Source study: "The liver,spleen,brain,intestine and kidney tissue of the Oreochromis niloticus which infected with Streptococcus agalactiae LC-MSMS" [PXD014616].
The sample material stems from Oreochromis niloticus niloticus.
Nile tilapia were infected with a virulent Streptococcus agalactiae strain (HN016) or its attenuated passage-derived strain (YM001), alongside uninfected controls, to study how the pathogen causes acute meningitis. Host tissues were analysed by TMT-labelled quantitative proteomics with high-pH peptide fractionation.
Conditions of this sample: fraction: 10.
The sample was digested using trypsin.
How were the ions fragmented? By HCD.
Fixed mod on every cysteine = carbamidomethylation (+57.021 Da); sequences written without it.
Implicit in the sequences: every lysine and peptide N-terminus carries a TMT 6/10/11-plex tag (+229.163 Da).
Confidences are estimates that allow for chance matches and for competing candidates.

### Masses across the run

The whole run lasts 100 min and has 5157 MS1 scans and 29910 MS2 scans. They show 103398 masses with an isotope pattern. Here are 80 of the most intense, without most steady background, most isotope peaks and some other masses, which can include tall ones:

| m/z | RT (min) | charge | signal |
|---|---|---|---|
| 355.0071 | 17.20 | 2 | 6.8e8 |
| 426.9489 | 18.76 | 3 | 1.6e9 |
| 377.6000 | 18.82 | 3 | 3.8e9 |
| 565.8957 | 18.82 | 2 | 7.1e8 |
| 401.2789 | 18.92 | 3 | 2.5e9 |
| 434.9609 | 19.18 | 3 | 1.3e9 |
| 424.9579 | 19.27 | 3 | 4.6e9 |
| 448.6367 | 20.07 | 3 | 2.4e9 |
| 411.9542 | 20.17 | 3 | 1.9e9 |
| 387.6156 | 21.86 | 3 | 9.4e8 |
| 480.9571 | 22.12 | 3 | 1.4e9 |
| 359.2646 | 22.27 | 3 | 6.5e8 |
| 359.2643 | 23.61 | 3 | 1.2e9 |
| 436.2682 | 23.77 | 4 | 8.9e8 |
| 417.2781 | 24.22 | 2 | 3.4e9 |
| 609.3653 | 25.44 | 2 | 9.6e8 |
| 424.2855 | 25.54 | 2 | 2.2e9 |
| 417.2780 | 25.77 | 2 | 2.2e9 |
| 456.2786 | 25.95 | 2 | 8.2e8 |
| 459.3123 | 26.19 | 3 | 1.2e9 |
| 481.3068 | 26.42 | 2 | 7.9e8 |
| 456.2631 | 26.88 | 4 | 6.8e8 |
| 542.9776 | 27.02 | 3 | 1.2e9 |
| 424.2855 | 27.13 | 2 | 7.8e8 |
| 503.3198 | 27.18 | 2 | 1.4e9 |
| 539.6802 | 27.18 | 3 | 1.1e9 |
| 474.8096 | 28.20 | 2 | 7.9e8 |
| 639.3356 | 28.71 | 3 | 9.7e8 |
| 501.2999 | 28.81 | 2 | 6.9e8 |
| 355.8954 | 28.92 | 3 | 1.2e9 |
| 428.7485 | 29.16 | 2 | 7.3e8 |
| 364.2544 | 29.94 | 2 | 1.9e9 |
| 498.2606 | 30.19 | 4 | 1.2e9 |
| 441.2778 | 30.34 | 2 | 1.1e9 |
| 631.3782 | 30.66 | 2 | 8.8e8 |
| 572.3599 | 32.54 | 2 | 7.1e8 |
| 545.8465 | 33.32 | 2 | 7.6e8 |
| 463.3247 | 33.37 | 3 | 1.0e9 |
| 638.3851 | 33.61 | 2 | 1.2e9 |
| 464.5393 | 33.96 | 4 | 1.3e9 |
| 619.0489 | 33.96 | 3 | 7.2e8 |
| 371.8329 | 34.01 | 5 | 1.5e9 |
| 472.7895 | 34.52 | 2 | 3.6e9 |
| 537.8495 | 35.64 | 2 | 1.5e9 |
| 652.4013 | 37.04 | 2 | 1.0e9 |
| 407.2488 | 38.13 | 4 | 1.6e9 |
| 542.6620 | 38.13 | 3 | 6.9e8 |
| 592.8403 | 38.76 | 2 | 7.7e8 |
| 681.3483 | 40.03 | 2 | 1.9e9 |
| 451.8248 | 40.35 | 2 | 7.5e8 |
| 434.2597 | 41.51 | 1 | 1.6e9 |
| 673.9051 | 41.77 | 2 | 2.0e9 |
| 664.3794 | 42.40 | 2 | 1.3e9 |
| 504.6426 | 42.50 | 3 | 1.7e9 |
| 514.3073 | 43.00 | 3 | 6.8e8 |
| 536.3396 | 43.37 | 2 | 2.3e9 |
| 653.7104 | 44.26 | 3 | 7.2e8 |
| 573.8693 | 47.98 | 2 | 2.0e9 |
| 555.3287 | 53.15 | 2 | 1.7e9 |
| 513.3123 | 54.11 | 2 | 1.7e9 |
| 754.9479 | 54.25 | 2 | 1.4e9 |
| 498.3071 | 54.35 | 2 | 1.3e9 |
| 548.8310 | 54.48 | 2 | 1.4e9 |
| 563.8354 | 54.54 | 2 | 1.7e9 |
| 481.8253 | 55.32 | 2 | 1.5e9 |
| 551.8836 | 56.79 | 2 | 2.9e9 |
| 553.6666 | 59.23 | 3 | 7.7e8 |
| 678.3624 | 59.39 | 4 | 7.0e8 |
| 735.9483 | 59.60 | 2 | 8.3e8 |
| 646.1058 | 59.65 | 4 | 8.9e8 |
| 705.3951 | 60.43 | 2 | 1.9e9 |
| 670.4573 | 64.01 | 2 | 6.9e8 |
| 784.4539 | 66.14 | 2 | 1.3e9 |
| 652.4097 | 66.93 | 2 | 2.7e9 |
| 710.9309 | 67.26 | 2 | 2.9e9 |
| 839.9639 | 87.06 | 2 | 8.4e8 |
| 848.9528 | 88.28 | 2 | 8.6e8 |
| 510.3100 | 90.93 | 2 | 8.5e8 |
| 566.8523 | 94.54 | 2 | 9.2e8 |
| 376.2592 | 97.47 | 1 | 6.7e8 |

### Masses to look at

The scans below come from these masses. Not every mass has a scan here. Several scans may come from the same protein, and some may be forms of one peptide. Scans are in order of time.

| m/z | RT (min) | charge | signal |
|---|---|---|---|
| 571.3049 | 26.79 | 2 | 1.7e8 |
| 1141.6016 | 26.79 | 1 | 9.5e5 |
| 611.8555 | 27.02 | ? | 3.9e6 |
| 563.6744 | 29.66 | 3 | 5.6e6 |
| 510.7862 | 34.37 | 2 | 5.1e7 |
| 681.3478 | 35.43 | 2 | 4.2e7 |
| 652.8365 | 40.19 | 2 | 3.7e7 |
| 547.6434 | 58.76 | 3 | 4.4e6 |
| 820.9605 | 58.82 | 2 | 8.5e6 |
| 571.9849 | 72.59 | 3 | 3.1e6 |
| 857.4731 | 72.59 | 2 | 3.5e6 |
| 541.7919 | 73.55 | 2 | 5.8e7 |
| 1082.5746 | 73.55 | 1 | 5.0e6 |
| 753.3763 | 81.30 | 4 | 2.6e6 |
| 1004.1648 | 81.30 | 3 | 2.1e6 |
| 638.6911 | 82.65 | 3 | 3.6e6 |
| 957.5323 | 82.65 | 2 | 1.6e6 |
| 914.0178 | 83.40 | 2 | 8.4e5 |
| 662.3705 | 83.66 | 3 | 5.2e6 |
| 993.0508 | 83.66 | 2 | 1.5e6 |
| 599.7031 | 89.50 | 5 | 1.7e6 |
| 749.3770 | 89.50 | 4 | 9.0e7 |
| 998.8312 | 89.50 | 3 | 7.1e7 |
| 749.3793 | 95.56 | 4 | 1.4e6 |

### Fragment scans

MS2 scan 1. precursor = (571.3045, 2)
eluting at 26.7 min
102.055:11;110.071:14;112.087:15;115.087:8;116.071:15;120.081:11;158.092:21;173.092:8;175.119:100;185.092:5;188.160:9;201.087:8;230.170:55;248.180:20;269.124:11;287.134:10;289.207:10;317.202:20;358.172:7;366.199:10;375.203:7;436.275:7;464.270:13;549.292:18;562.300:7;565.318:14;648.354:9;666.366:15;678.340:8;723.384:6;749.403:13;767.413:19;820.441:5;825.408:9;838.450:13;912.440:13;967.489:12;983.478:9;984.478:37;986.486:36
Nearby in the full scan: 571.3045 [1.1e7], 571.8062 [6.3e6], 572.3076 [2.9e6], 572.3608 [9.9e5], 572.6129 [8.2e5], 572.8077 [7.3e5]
Explained peaks: {"175.12": "y1 +R", "375.20": "y3 +AE", "678.34": "y6 +TTT", "825.41": "y7 +F", "317.20": "b1 +S", "464.27": "b2 +F", "565.32": "b3 +T", "666.37": "b4 +T", "767.41": "b5 +T", "838.45": "b6 +A", "967.49": "b7 +E", "158.09": "y1-NH3", "287.13": "y2-NH3", "358.17": "y3-NH3", "648.35": "b4-H2O", "749.40": "b5-H2O", "820.44": "b6-H2O", "289.21": "a1", "436.28": "a2", "562.30": "precursor-H2O++", "173.09": "TA internal", "201.09": "AE internal", "102.06": "imm. E", "112.09": "imm. R-NH3", "120.08": "imm. F", "230.17": "tag ion"}
First choice: SFTTTAER (99%)

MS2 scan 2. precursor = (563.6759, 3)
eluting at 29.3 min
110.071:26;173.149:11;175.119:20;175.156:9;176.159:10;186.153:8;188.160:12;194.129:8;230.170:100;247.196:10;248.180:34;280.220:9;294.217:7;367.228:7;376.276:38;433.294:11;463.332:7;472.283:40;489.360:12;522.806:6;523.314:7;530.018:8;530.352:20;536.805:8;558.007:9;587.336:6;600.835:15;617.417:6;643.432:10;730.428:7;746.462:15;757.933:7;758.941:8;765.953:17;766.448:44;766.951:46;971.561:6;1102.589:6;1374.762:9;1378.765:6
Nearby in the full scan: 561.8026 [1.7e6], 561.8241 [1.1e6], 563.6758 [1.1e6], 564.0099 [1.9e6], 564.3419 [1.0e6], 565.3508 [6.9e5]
Explained peaks: {"376.28": "y1 +K", "489.36": "y2 +L", "617.42": "y3 +Q", "746.46": "y4 +E", "1102.59": "y8", "294.22": "b1++ +K", "472.28": "b5++", "536.81": "b6++ +E", "600.84": "b7++ +Q", "230.17": "tag ion"}
First choice: KGPSDEQLK (99%)

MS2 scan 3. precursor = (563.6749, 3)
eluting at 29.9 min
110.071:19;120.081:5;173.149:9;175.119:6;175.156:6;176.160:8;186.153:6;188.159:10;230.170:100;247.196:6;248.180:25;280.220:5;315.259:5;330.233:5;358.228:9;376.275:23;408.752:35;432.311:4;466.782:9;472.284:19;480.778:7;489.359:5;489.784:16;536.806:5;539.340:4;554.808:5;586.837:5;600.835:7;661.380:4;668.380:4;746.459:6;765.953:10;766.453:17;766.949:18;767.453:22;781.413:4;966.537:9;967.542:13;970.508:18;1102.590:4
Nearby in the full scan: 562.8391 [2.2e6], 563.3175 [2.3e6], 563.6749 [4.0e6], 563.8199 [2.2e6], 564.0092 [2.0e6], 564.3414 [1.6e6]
Same precursor as scan 2. Recurring here: that scan's b5++, b6++, b7++, y1, y2, y4 and y8.
Explained peaks: {"376.28": "y1 +K", "489.36": "y2 +L", "746.46": "y4 +EQ", "1102.59": "y8", "472.28": "b5++", "536.81": "b6++ +E", "600.84": "b7++ +Q", "230.17": "tag ion"}
First choice: KGPSDEQLK (90%)

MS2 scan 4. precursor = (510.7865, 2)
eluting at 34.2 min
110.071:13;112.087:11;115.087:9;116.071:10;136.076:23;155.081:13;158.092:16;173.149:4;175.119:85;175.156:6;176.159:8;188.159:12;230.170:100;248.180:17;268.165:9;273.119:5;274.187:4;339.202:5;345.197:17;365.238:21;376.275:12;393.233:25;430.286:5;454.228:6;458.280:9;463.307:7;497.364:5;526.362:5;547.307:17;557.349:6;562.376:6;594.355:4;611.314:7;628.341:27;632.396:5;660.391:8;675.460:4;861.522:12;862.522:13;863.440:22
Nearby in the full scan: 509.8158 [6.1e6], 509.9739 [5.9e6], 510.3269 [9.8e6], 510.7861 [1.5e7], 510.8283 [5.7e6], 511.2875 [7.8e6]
Explained peaks: {"175.12": "y1 +R", "628.34": "y6", "393.23": "b1 +Y", "547.31": "b3 +PG", "660.39": "b4 +I", "158.09": "y1-NH3", "273.12": "y2-NH3", "611.31": "y6-NH3", "365.24": "a1", "632.40": "a4", "268.17": "PGI internal", "339.20": "PGIA internal", "454.23": "PGIAD internal", "112.09": "imm. R-NH3", "136.08": "imm. Y", "230.17": "tag ion"}
First choice: YPGIADR (95%)

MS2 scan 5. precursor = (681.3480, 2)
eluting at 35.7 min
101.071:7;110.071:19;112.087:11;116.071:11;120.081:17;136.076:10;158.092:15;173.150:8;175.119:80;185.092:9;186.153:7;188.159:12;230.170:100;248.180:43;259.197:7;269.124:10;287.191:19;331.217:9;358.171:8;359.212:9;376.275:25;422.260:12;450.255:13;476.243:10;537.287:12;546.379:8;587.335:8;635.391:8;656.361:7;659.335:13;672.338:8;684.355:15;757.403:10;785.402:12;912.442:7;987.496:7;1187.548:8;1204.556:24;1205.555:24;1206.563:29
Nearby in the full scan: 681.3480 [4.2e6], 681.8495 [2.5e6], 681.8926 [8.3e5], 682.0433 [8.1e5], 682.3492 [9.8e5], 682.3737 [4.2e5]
Compared with scan 1, the neutral mass is about 220.09 Da heavier. The peaks in common include that scan's y1. Moved by the same mass: that scan's b1 to 537.29 (b3 here), b2 to 684.36 (b4 here), b3 to 785.40 (b5 here), b5 to 987.50 (b7 here).
Explained peaks: {"175.12": "y1 +R", "476.24": "y4 +TAE", "912.44": "y8", "287.19": "b1 +G", "450.26": "b2 +Y", "537.29": "b3 +S", "684.36": "b4 +F", "785.40": "b5 +T", "987.50": "b7 +TT", "158.09": "y1-NH3", "358.17": "y3-NH3", "259.20": "a1", "422.26": "a2", "656.36": "a4", "757.40": "a5", "672.34": "precursor-H2O++", "112.09": "imm. R-NH3", "120.08": "imm. F", "136.08": "imm. Y", "230.17": "tag ion"}
First choice: GYSFTTTAER (99%)

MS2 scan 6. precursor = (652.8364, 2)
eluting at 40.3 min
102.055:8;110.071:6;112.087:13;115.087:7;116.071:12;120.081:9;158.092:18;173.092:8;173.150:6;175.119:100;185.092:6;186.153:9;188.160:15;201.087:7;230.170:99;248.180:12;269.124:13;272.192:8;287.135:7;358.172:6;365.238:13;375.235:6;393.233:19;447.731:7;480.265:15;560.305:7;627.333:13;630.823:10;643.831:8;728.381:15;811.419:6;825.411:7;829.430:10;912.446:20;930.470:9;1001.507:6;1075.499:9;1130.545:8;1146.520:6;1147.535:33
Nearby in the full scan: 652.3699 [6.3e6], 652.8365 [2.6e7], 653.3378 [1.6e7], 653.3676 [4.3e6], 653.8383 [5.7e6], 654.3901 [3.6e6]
Relative to scan 5, this peptide measures about 57.02 Da lighter. The peaks in common include scan 5's y1 and y8. Moved by the same mass: scan 5's b2 to 393.23 (b1 here), b3 to 480.27 (b2 here), b4 to 627.33 (b3 here), b5 to 728.38 (b4 here), b7 to 930.47 (b6 here).
Explained peaks: {"175.12": "y1 +R", "825.41": "y7", "912.45": "y8 +S", "393.23": "b1 +Y", "480.27": "b2 +S", "627.33": "b3 +F", "728.38": "b4 +T", "829.43": "b5 +T", "930.47": "b6 +T", "1001.51": "b7 +A", "1130.55": "b8 +E", "158.09": "y1-NH3", "287.14": "y2-NH3", "358.17": "y3-NH3", "811.42": "b5-H2O", "365.24": "a1", "643.83": "precursor-H2O++", "173.09": "TA internal", "201.09": "AE internal", "102.06": "imm. E", "112.09": "imm. R-NH3", "120.08": "imm. F", "230.17": "tag ion"}
First choice: YSFTTTAER (99%)

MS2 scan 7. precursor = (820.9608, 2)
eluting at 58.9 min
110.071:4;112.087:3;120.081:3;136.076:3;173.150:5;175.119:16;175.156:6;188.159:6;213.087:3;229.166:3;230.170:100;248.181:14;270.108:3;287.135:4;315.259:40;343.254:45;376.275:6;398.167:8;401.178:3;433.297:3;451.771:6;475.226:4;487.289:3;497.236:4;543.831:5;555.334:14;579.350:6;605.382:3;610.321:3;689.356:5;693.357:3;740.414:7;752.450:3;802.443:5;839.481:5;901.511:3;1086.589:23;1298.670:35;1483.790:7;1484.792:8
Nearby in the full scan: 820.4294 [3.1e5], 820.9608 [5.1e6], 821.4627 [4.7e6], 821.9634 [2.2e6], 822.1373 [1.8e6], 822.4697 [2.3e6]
Explained peaks: {"175.12": "y1 +R", "475.23": "y4 +GNE", "689.36": "y6 +TI", "802.44": "y7 +I", "901.51": "y8 +V", "1086.59": "y10 +GQ", "1298.67": "y12 +PD", "343.25": "b1 +L", "555.33": "b3 +PD", "740.41": "b5 +GQ", "839.48": "b6 +V", "287.14": "y2-NH3", "401.18": "y3-NH3", "315.26": "a1", "213.09": "PD internal", "270.11": "PDG internal", "398.17": "PDGQ internal", "497.24": "PDGQV internal", "610.32": "PDGQVI internal", "112.09": "imm. R-NH3", "230.17": "tag ion"}
First choice: LPDGQVITIGNER (99%)

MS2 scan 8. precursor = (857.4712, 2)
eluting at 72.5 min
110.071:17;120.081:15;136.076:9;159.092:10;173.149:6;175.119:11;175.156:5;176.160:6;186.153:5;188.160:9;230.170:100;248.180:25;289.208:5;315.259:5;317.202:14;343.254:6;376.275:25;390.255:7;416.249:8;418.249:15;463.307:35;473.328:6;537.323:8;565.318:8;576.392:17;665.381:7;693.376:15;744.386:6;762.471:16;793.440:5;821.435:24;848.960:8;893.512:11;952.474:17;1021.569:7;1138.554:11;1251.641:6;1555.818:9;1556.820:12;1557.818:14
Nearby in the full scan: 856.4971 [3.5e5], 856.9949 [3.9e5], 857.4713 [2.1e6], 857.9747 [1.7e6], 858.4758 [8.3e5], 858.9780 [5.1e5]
Explained peaks: {"376.28": "y1 +K", "463.31": "y2 +S", "576.39": "y3 +I", "762.47": "y4 +W", "893.51": "y5 +M", "1021.57": "y6 +Q", "317.20": "b1 +S", "418.25": "b2 +T", "565.32": "b3 +F", "693.38": "b4 +Q", "821.44": "b5 +Q", "952.47": "b6 +M", "1138.55": "b7 +W", "1251.64": "b8 +I", "289.21": "a1", "390.26": "a2", "537.32": "a3", "665.38": "a4", "793.44": "a5", "848.96": "precursor-NH3++", "120.08": "imm. F", "159.09": "imm. W", "230.17": "tag ion"}
First choice: STFQQMWISK (99%)

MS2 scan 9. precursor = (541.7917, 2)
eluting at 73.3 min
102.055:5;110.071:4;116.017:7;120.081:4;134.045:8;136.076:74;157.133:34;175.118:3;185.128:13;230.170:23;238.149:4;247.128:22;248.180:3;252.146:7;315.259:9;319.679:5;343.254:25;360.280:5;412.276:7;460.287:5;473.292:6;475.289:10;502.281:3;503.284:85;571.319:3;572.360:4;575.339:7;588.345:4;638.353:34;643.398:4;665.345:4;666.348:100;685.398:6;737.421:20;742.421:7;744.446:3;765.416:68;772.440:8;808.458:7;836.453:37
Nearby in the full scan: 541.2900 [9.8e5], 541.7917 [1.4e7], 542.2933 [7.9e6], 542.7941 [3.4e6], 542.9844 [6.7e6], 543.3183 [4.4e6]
Explained peaks: {"134.05": "y1 +D", "247.13": "y2 +L", "343.25": "b1 +L", "503.28": "b2 +C", "666.35": "b3 +Y", "765.42": "b4 +V", "836.45": "b5 +A", "315.26": "a1", "475.29": "a2", "638.35": "a3", "737.42": "a4", "808.46": "a5", "157.13": "AL-CO internal", "185.13": "AL internal", "136.08": "imm. Y", "230.17": "tag ion"}
First choice: LCYVALD (99%)

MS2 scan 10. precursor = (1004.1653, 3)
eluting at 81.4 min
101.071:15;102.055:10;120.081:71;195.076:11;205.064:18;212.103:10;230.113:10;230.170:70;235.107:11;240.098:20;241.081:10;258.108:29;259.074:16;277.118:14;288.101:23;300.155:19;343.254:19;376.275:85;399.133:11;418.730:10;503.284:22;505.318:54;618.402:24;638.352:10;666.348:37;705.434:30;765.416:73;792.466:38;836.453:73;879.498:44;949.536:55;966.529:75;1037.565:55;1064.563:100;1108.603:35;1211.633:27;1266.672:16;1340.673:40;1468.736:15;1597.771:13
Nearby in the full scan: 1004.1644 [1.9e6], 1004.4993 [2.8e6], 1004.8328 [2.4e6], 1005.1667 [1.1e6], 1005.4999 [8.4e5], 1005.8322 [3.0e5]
Compared with scan 9, this peptide measures about 1927.91 Da heavier. Recurring here: that scan's b1, b2, b3, b4 and b5.
Explained peaks: {"376.28": "y1 +K", "505.32": "y2 +E", "618.40": "y3 +L", "705.43": "y4 +S", "792.47": "y5 +S", "879.50": "y6 +S", "966.53": "y7 +S", "1037.57": "y8 +A", "1108.60": "y9 +A", "1266.67": "y11 +GT", "343.25": "b1 +L", "503.28": "b2 +C", "666.35": "b3 +Y", "765.42": "b4 +V", "836.45": "b5 +A", "949.54": "b6 +L", "1064.56": "b7 +D", "1211.63": "b8 +F", "1340.67": "b9 +E", "1468.74": "b10 +Q", "1597.77": "b11 +E", "638.35": "a3", "205.06": "M(+15.99)G internal", "212.10": "GTA-H2O internal", "230.11": "GTA internal", "240.10": "EQ-H2O internal", "258.11": "EQ internal", "277.12": "FE internal", "300.16": "ALD internal", "101.07": "imm. Q", "102.06": "imm. E", "120.08": "imm. F", "230.17": "tag ion"}
First choice: LCYVALDFEQEM(+15.99)GTAASSSSLEK (99%)

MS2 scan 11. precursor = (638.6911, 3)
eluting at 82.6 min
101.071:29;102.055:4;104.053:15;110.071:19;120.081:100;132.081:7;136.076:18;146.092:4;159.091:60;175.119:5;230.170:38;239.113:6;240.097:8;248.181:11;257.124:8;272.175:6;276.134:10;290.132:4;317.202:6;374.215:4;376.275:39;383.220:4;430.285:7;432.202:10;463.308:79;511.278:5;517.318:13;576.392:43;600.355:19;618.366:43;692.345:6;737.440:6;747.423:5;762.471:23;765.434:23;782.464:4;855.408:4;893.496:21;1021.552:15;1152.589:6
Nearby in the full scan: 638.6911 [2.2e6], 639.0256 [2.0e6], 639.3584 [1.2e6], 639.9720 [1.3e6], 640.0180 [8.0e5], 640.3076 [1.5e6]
Against scan 8, the neutral mass is about 200.12 Da heavier. Shared peaks include scan 8's b1, y1, y2, y3 and y4. Moved by the same mass: that scan's b2 to 618.37 (b4 here), b3 to 765.43 (b5 here), b4 to 893.50 (b6 here), b5 to 1021.55 (b7 here), b6 to 1152.59 (b8 here).
Explained peaks: {"376.28": "y1 +K", "463.31": "y2 +S", "576.39": "y3 +I", "762.47": "y4 +W", "317.20": "b1 +S", "430.29": "b2 +L", "517.32": "b3 +S", "618.37": "b4 +T", "765.43": "b5 +F", "893.50": "b6 +Q", "1021.55": "b7 +Q", "1152.59": "b8 +M", "600.36": "b4-H2O", "747.42": "b5-H2O", "737.44": "a5", "257.12": "QQ internal", "276.13": "FQ internal", "101.07": "imm. Q", "104.05": "imm. M", "120.08": "imm. F", "159.09": "imm. W", "230.17": "tag ion"}
First choice: SLSTFQQMWISK (99%)

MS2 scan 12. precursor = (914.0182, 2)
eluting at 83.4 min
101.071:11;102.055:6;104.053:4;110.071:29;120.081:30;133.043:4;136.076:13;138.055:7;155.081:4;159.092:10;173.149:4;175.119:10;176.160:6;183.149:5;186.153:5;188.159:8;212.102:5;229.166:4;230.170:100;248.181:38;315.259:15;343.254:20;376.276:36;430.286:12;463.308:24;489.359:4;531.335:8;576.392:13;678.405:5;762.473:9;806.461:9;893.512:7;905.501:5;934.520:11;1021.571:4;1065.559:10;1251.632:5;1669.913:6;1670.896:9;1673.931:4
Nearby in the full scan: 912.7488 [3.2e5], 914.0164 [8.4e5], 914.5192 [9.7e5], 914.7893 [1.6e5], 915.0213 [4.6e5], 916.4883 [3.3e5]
Against scan 11, the neutral mass is about 87.03 Da lighter. The peaks in common include that scan's y1, y2, y3 and y4. Shifted by that mass: scan 11's b2 to 343.25 (b1 here), b3 to 430.29 (b2 here), b4 to 531.34 (b3 here), b5 to 678.41 (b4 here), b6 to 806.46 (b5 here).
Explained peaks: {"376.28": "y1 +K", "463.31": "y2 +S", "576.39": "y3 +I", "762.47": "y4 +W", "893.51": "y5 +M", "1021.57": "y6 +Q", "343.25": "b1 +L", "430.29": "b2 +S", "531.34": "b3 +T", "678.41": "b4 +F", "806.46": "b5 +Q", "934.52": "b6 +Q", "1065.56": "b7 +M", "1251.63": "b8 +W", "315.26": "a1", "905.50": "precursor-NH3++", "101.07": "imm. Q", "104.05": "imm. M", "120.08": "imm. F", "159.09": "imm. W", "230.17": "tag ion"}
First choice: LSTFQQMWISK (99%)

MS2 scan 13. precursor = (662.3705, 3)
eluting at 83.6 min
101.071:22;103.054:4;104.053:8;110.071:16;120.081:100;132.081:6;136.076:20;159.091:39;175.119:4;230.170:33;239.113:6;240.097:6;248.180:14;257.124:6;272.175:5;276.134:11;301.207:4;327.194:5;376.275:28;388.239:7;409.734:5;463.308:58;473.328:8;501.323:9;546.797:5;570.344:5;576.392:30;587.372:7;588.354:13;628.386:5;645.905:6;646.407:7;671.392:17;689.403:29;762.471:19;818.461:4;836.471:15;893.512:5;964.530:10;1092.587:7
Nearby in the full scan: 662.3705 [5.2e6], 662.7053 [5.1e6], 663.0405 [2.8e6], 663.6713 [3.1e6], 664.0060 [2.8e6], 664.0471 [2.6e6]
Compared with scan 11, this peptide measures about 71.04 Da heavier. Recurring here: that scan's y1, y2, y3 and y4. Moved by the same mass: scan 11's b1 to 388.24 (b2 here), b2 to 501.32 (b3 here), b3 to 588.35 (b4 here), b4 to 689.40 (b5 here), b5 to 836.47 (b6 here).
Explained peaks: {"376.28": "y1 +K", "463.31": "y2 +S", "576.39": "y3 +I", "762.47": "y4 +W", "893.51": "y5 +M", "301.21": "b1 +A", "388.24": "b2 +S", "501.32": "b3 +L", "588.35": "b4 +S", "689.40": "b5 +T", "836.47": "b6 +F", "964.53": "b7 +Q", "1092.59": "b8 +Q", "570.34": "b4-H2O", "671.39": "b5-H2O", "818.46": "b6-H2O", "473.33": "a3", "257.12": "QQ internal", "276.13": "FQ internal", "101.07": "imm. Q", "104.05": "imm. M", "120.08": "imm. F", "159.09": "imm. W", "230.17": "tag ion"}
First choice: ASLSTFQQMWISK (99%)

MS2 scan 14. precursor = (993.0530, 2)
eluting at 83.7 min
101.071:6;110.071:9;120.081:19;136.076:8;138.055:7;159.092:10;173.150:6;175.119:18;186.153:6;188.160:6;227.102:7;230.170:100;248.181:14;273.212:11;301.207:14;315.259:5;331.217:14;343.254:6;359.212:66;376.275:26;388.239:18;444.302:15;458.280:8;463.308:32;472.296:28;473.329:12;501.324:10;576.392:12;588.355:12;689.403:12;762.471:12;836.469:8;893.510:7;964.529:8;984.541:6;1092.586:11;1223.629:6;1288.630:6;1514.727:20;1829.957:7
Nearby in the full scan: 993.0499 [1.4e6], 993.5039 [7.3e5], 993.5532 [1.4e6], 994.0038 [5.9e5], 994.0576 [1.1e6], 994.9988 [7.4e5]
Same neutral mass as scan 13, in a different charge state and at about the same time. Shared peaks include scan 13's b6, b7, b8, y1, y2, y3, y4 and y5.
Explained peaks: {"376.28": "y1 +K", "463.31": "y2 +S", "576.39": "y3 +I", "762.47": "y4 +W", "893.51": "y5 +M", "301.21": "b1 +A", "388.24": "b2 +S", "501.32": "b3 +L", "588.36": "b4 +S", "689.40": "b5 +T", "836.47": "b6 +F", "964.53": "b7 +Q", "1092.59": "b8 +Q", "1223.63": "b9 +M", "273.21": "a1", "473.33": "a3", "984.54": "precursor-NH3++", "101.07": "imm. Q", "120.08": "imm. F", "159.09": "imm. W", "230.17": "tag ion"}
First choice: ASLSTFQQMWISK (99%)

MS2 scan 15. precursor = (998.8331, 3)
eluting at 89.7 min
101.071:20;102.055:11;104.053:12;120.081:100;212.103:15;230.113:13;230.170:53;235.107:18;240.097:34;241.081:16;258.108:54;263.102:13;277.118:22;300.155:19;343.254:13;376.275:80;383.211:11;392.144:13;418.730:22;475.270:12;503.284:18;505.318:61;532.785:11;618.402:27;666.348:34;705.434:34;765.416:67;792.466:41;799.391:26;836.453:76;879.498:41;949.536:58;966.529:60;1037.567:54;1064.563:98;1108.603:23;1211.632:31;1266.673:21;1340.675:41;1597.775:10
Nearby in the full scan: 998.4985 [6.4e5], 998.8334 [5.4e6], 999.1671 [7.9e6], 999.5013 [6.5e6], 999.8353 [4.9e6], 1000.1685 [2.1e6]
Relative to scan 10, this peptide measures about 16.00 Da lighter. Shared peaks include scan 10's y3, y4, y5, y6, y7, y8, y9 and y11.
Explained peaks: {"376.28": "y1 +K", "505.32": "y2 +E", "618.40": "y3 +L", "705.43": "y4 +S", "792.47": "y5 +S", "879.50": "y6 +S", "966.53": "y7 +S", "1037.57": "y8 +A", "1108.60": "y9 +A", "1266.67": "y11 +GT", "343.25": "b1 +L", "503.28": "b2 +C", "666.35": "b3 +Y", "765.42": "b4 +V", "836.45": "b5 +A", "949.54": "b6 +L", "1064.56": "b7 +D", "1211.63": "b8 +F", "1340.68": "b9 +E", "1597.78": "b11 +QE", "212.10": "GTA-H2O internal", "230.11": "GTA internal", "235.11": "DF-CO internal", "240.10": "EQ-H2O internal", "258.11": "EQ internal", "263.10": "DF internal", "277.12": "FE internal", "300.16": "ALD internal", "392.14": "DFE internal", "101.07": "imm. Q", "102.06": "imm. E", "104.05": "imm. M", "120.08": "imm. F", "230.17": "tag ion"}
First choice: LCYVALDFEQEMGTAASSSSLEK (99%)

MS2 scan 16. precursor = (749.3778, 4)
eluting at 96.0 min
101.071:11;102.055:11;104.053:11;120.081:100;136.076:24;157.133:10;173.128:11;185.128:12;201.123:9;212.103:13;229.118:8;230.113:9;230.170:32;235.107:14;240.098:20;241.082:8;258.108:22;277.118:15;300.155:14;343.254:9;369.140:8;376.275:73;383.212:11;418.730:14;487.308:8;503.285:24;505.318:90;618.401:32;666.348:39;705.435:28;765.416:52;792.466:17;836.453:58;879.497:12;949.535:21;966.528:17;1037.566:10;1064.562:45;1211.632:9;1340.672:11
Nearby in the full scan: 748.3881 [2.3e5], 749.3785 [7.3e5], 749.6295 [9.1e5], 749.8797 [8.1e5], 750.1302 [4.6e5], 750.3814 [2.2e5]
Same neutral mass as scan 15, at another charge, but 6 min later. Recurring here: scan 15's y1, y2, y3, y4, y5, y6, y7 and y8.
Explained peaks: {"376.28": "y1 +K", "505.32": "y2 +E", "618.40": "y3 +L", "705.44": "y4 +S", "792.47": "y5 +S", "879.50": "y6 +S", "966.53": "y7 +S", "1037.57": "y8 +A", "343.25": "b1 +L", "503.29": "b2 +C", "666.35": "b3 +Y", "765.42": "b4 +V", "836.45": "b5 +A", "949.54": "b6 +L", "1064.56": "b7 +D", "1211.63": "b8 +F", "1340.67": "b9 +E", "487.31": "y2-H2O", "157.13": "AL-CO internal", "173.13": "SL-CO internal", "185.13": "AL internal", "201.12": "SL internal", "212.10": "GTA-H2O internal", "229.12": "LD internal", "230.11": "GTA internal", "240.10": "EQ-H2O internal", "258.11": "EQ internal", "277.12": "FE internal", "300.16": "ALD internal", "101.07": "imm. Q", "102.06": "imm. E", "104.05": "imm. M", "120.08": "imm. F", "136.08": "imm. Y", "230.17": "tag ion"}
First choice: LCYVALDFEQEMGTAASSSSLEK (65%) / something unlisted (35%)

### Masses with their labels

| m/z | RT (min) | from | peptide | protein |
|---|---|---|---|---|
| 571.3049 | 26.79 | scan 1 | SFTTTAER | actb2 |
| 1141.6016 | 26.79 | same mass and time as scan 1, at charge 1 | SFTTTAER | actb2 |
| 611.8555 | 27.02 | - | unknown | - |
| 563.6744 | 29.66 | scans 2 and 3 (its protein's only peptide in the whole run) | KGPSDEQLK | dek (rests on one peptide) |
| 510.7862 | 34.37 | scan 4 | YPGIADR | actb2 |
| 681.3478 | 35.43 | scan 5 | GYSFTTTAER | actb2 |
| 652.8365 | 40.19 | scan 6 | YSFTTTAER | actb2 |
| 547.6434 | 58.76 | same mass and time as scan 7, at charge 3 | LPDGQVITIGNER | actb2 |
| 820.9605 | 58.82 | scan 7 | LPDGQVITIGNER | actb2 |
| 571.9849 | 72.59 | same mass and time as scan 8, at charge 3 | STFQQMWISK | actb2 |
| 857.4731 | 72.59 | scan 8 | STFQQMWISK | actb2 |
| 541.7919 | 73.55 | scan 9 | LCYVALD | actb2 |
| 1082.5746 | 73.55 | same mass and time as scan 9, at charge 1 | LCYVALD | actb2 |
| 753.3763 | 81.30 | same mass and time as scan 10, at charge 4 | LCYVALDFEQEM(+15.99)GTAASSSSLEK | actb2 |
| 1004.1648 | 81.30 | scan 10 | LCYVALDFEQEM(+15.99)GTAASSSSLEK | actb2 |
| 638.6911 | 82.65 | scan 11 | SLSTFQQMWISK | actb2 |
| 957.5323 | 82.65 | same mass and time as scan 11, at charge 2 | SLSTFQQMWISK | actb2 |
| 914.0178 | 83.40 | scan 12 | LSTFQQMWISK | actb2 |
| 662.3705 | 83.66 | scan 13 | ASLSTFQQMWISK | actb2 |
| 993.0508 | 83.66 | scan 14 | ASLSTFQQMWISK | actb2 |
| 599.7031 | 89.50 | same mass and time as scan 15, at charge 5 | LCYVALDFEQEMGTAASSSSLEK | actb2 |
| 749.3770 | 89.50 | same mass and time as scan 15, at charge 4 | LCYVALDFEQEMGTAASSSSLEK | actb2 |
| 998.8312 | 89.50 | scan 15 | LCYVALDFEQEMGTAASSSSLEK | actb2 |
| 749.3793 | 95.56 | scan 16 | LCYVALDFEQEMGTAASSSSLEK (uncertain) | actb2, if the peptide is right |

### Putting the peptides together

- Scans 1, 4, 5, 6, 7, 8, 9, 10, 11, 12, 13, 14 and 15: 11 peptides of Actin, beta 2 (actb2, A0A669D472). These scans cover residues 198-207, 217-239, 243-255, 307-313 and 348-360 of its 376 residues. Scan 16 may belong here too.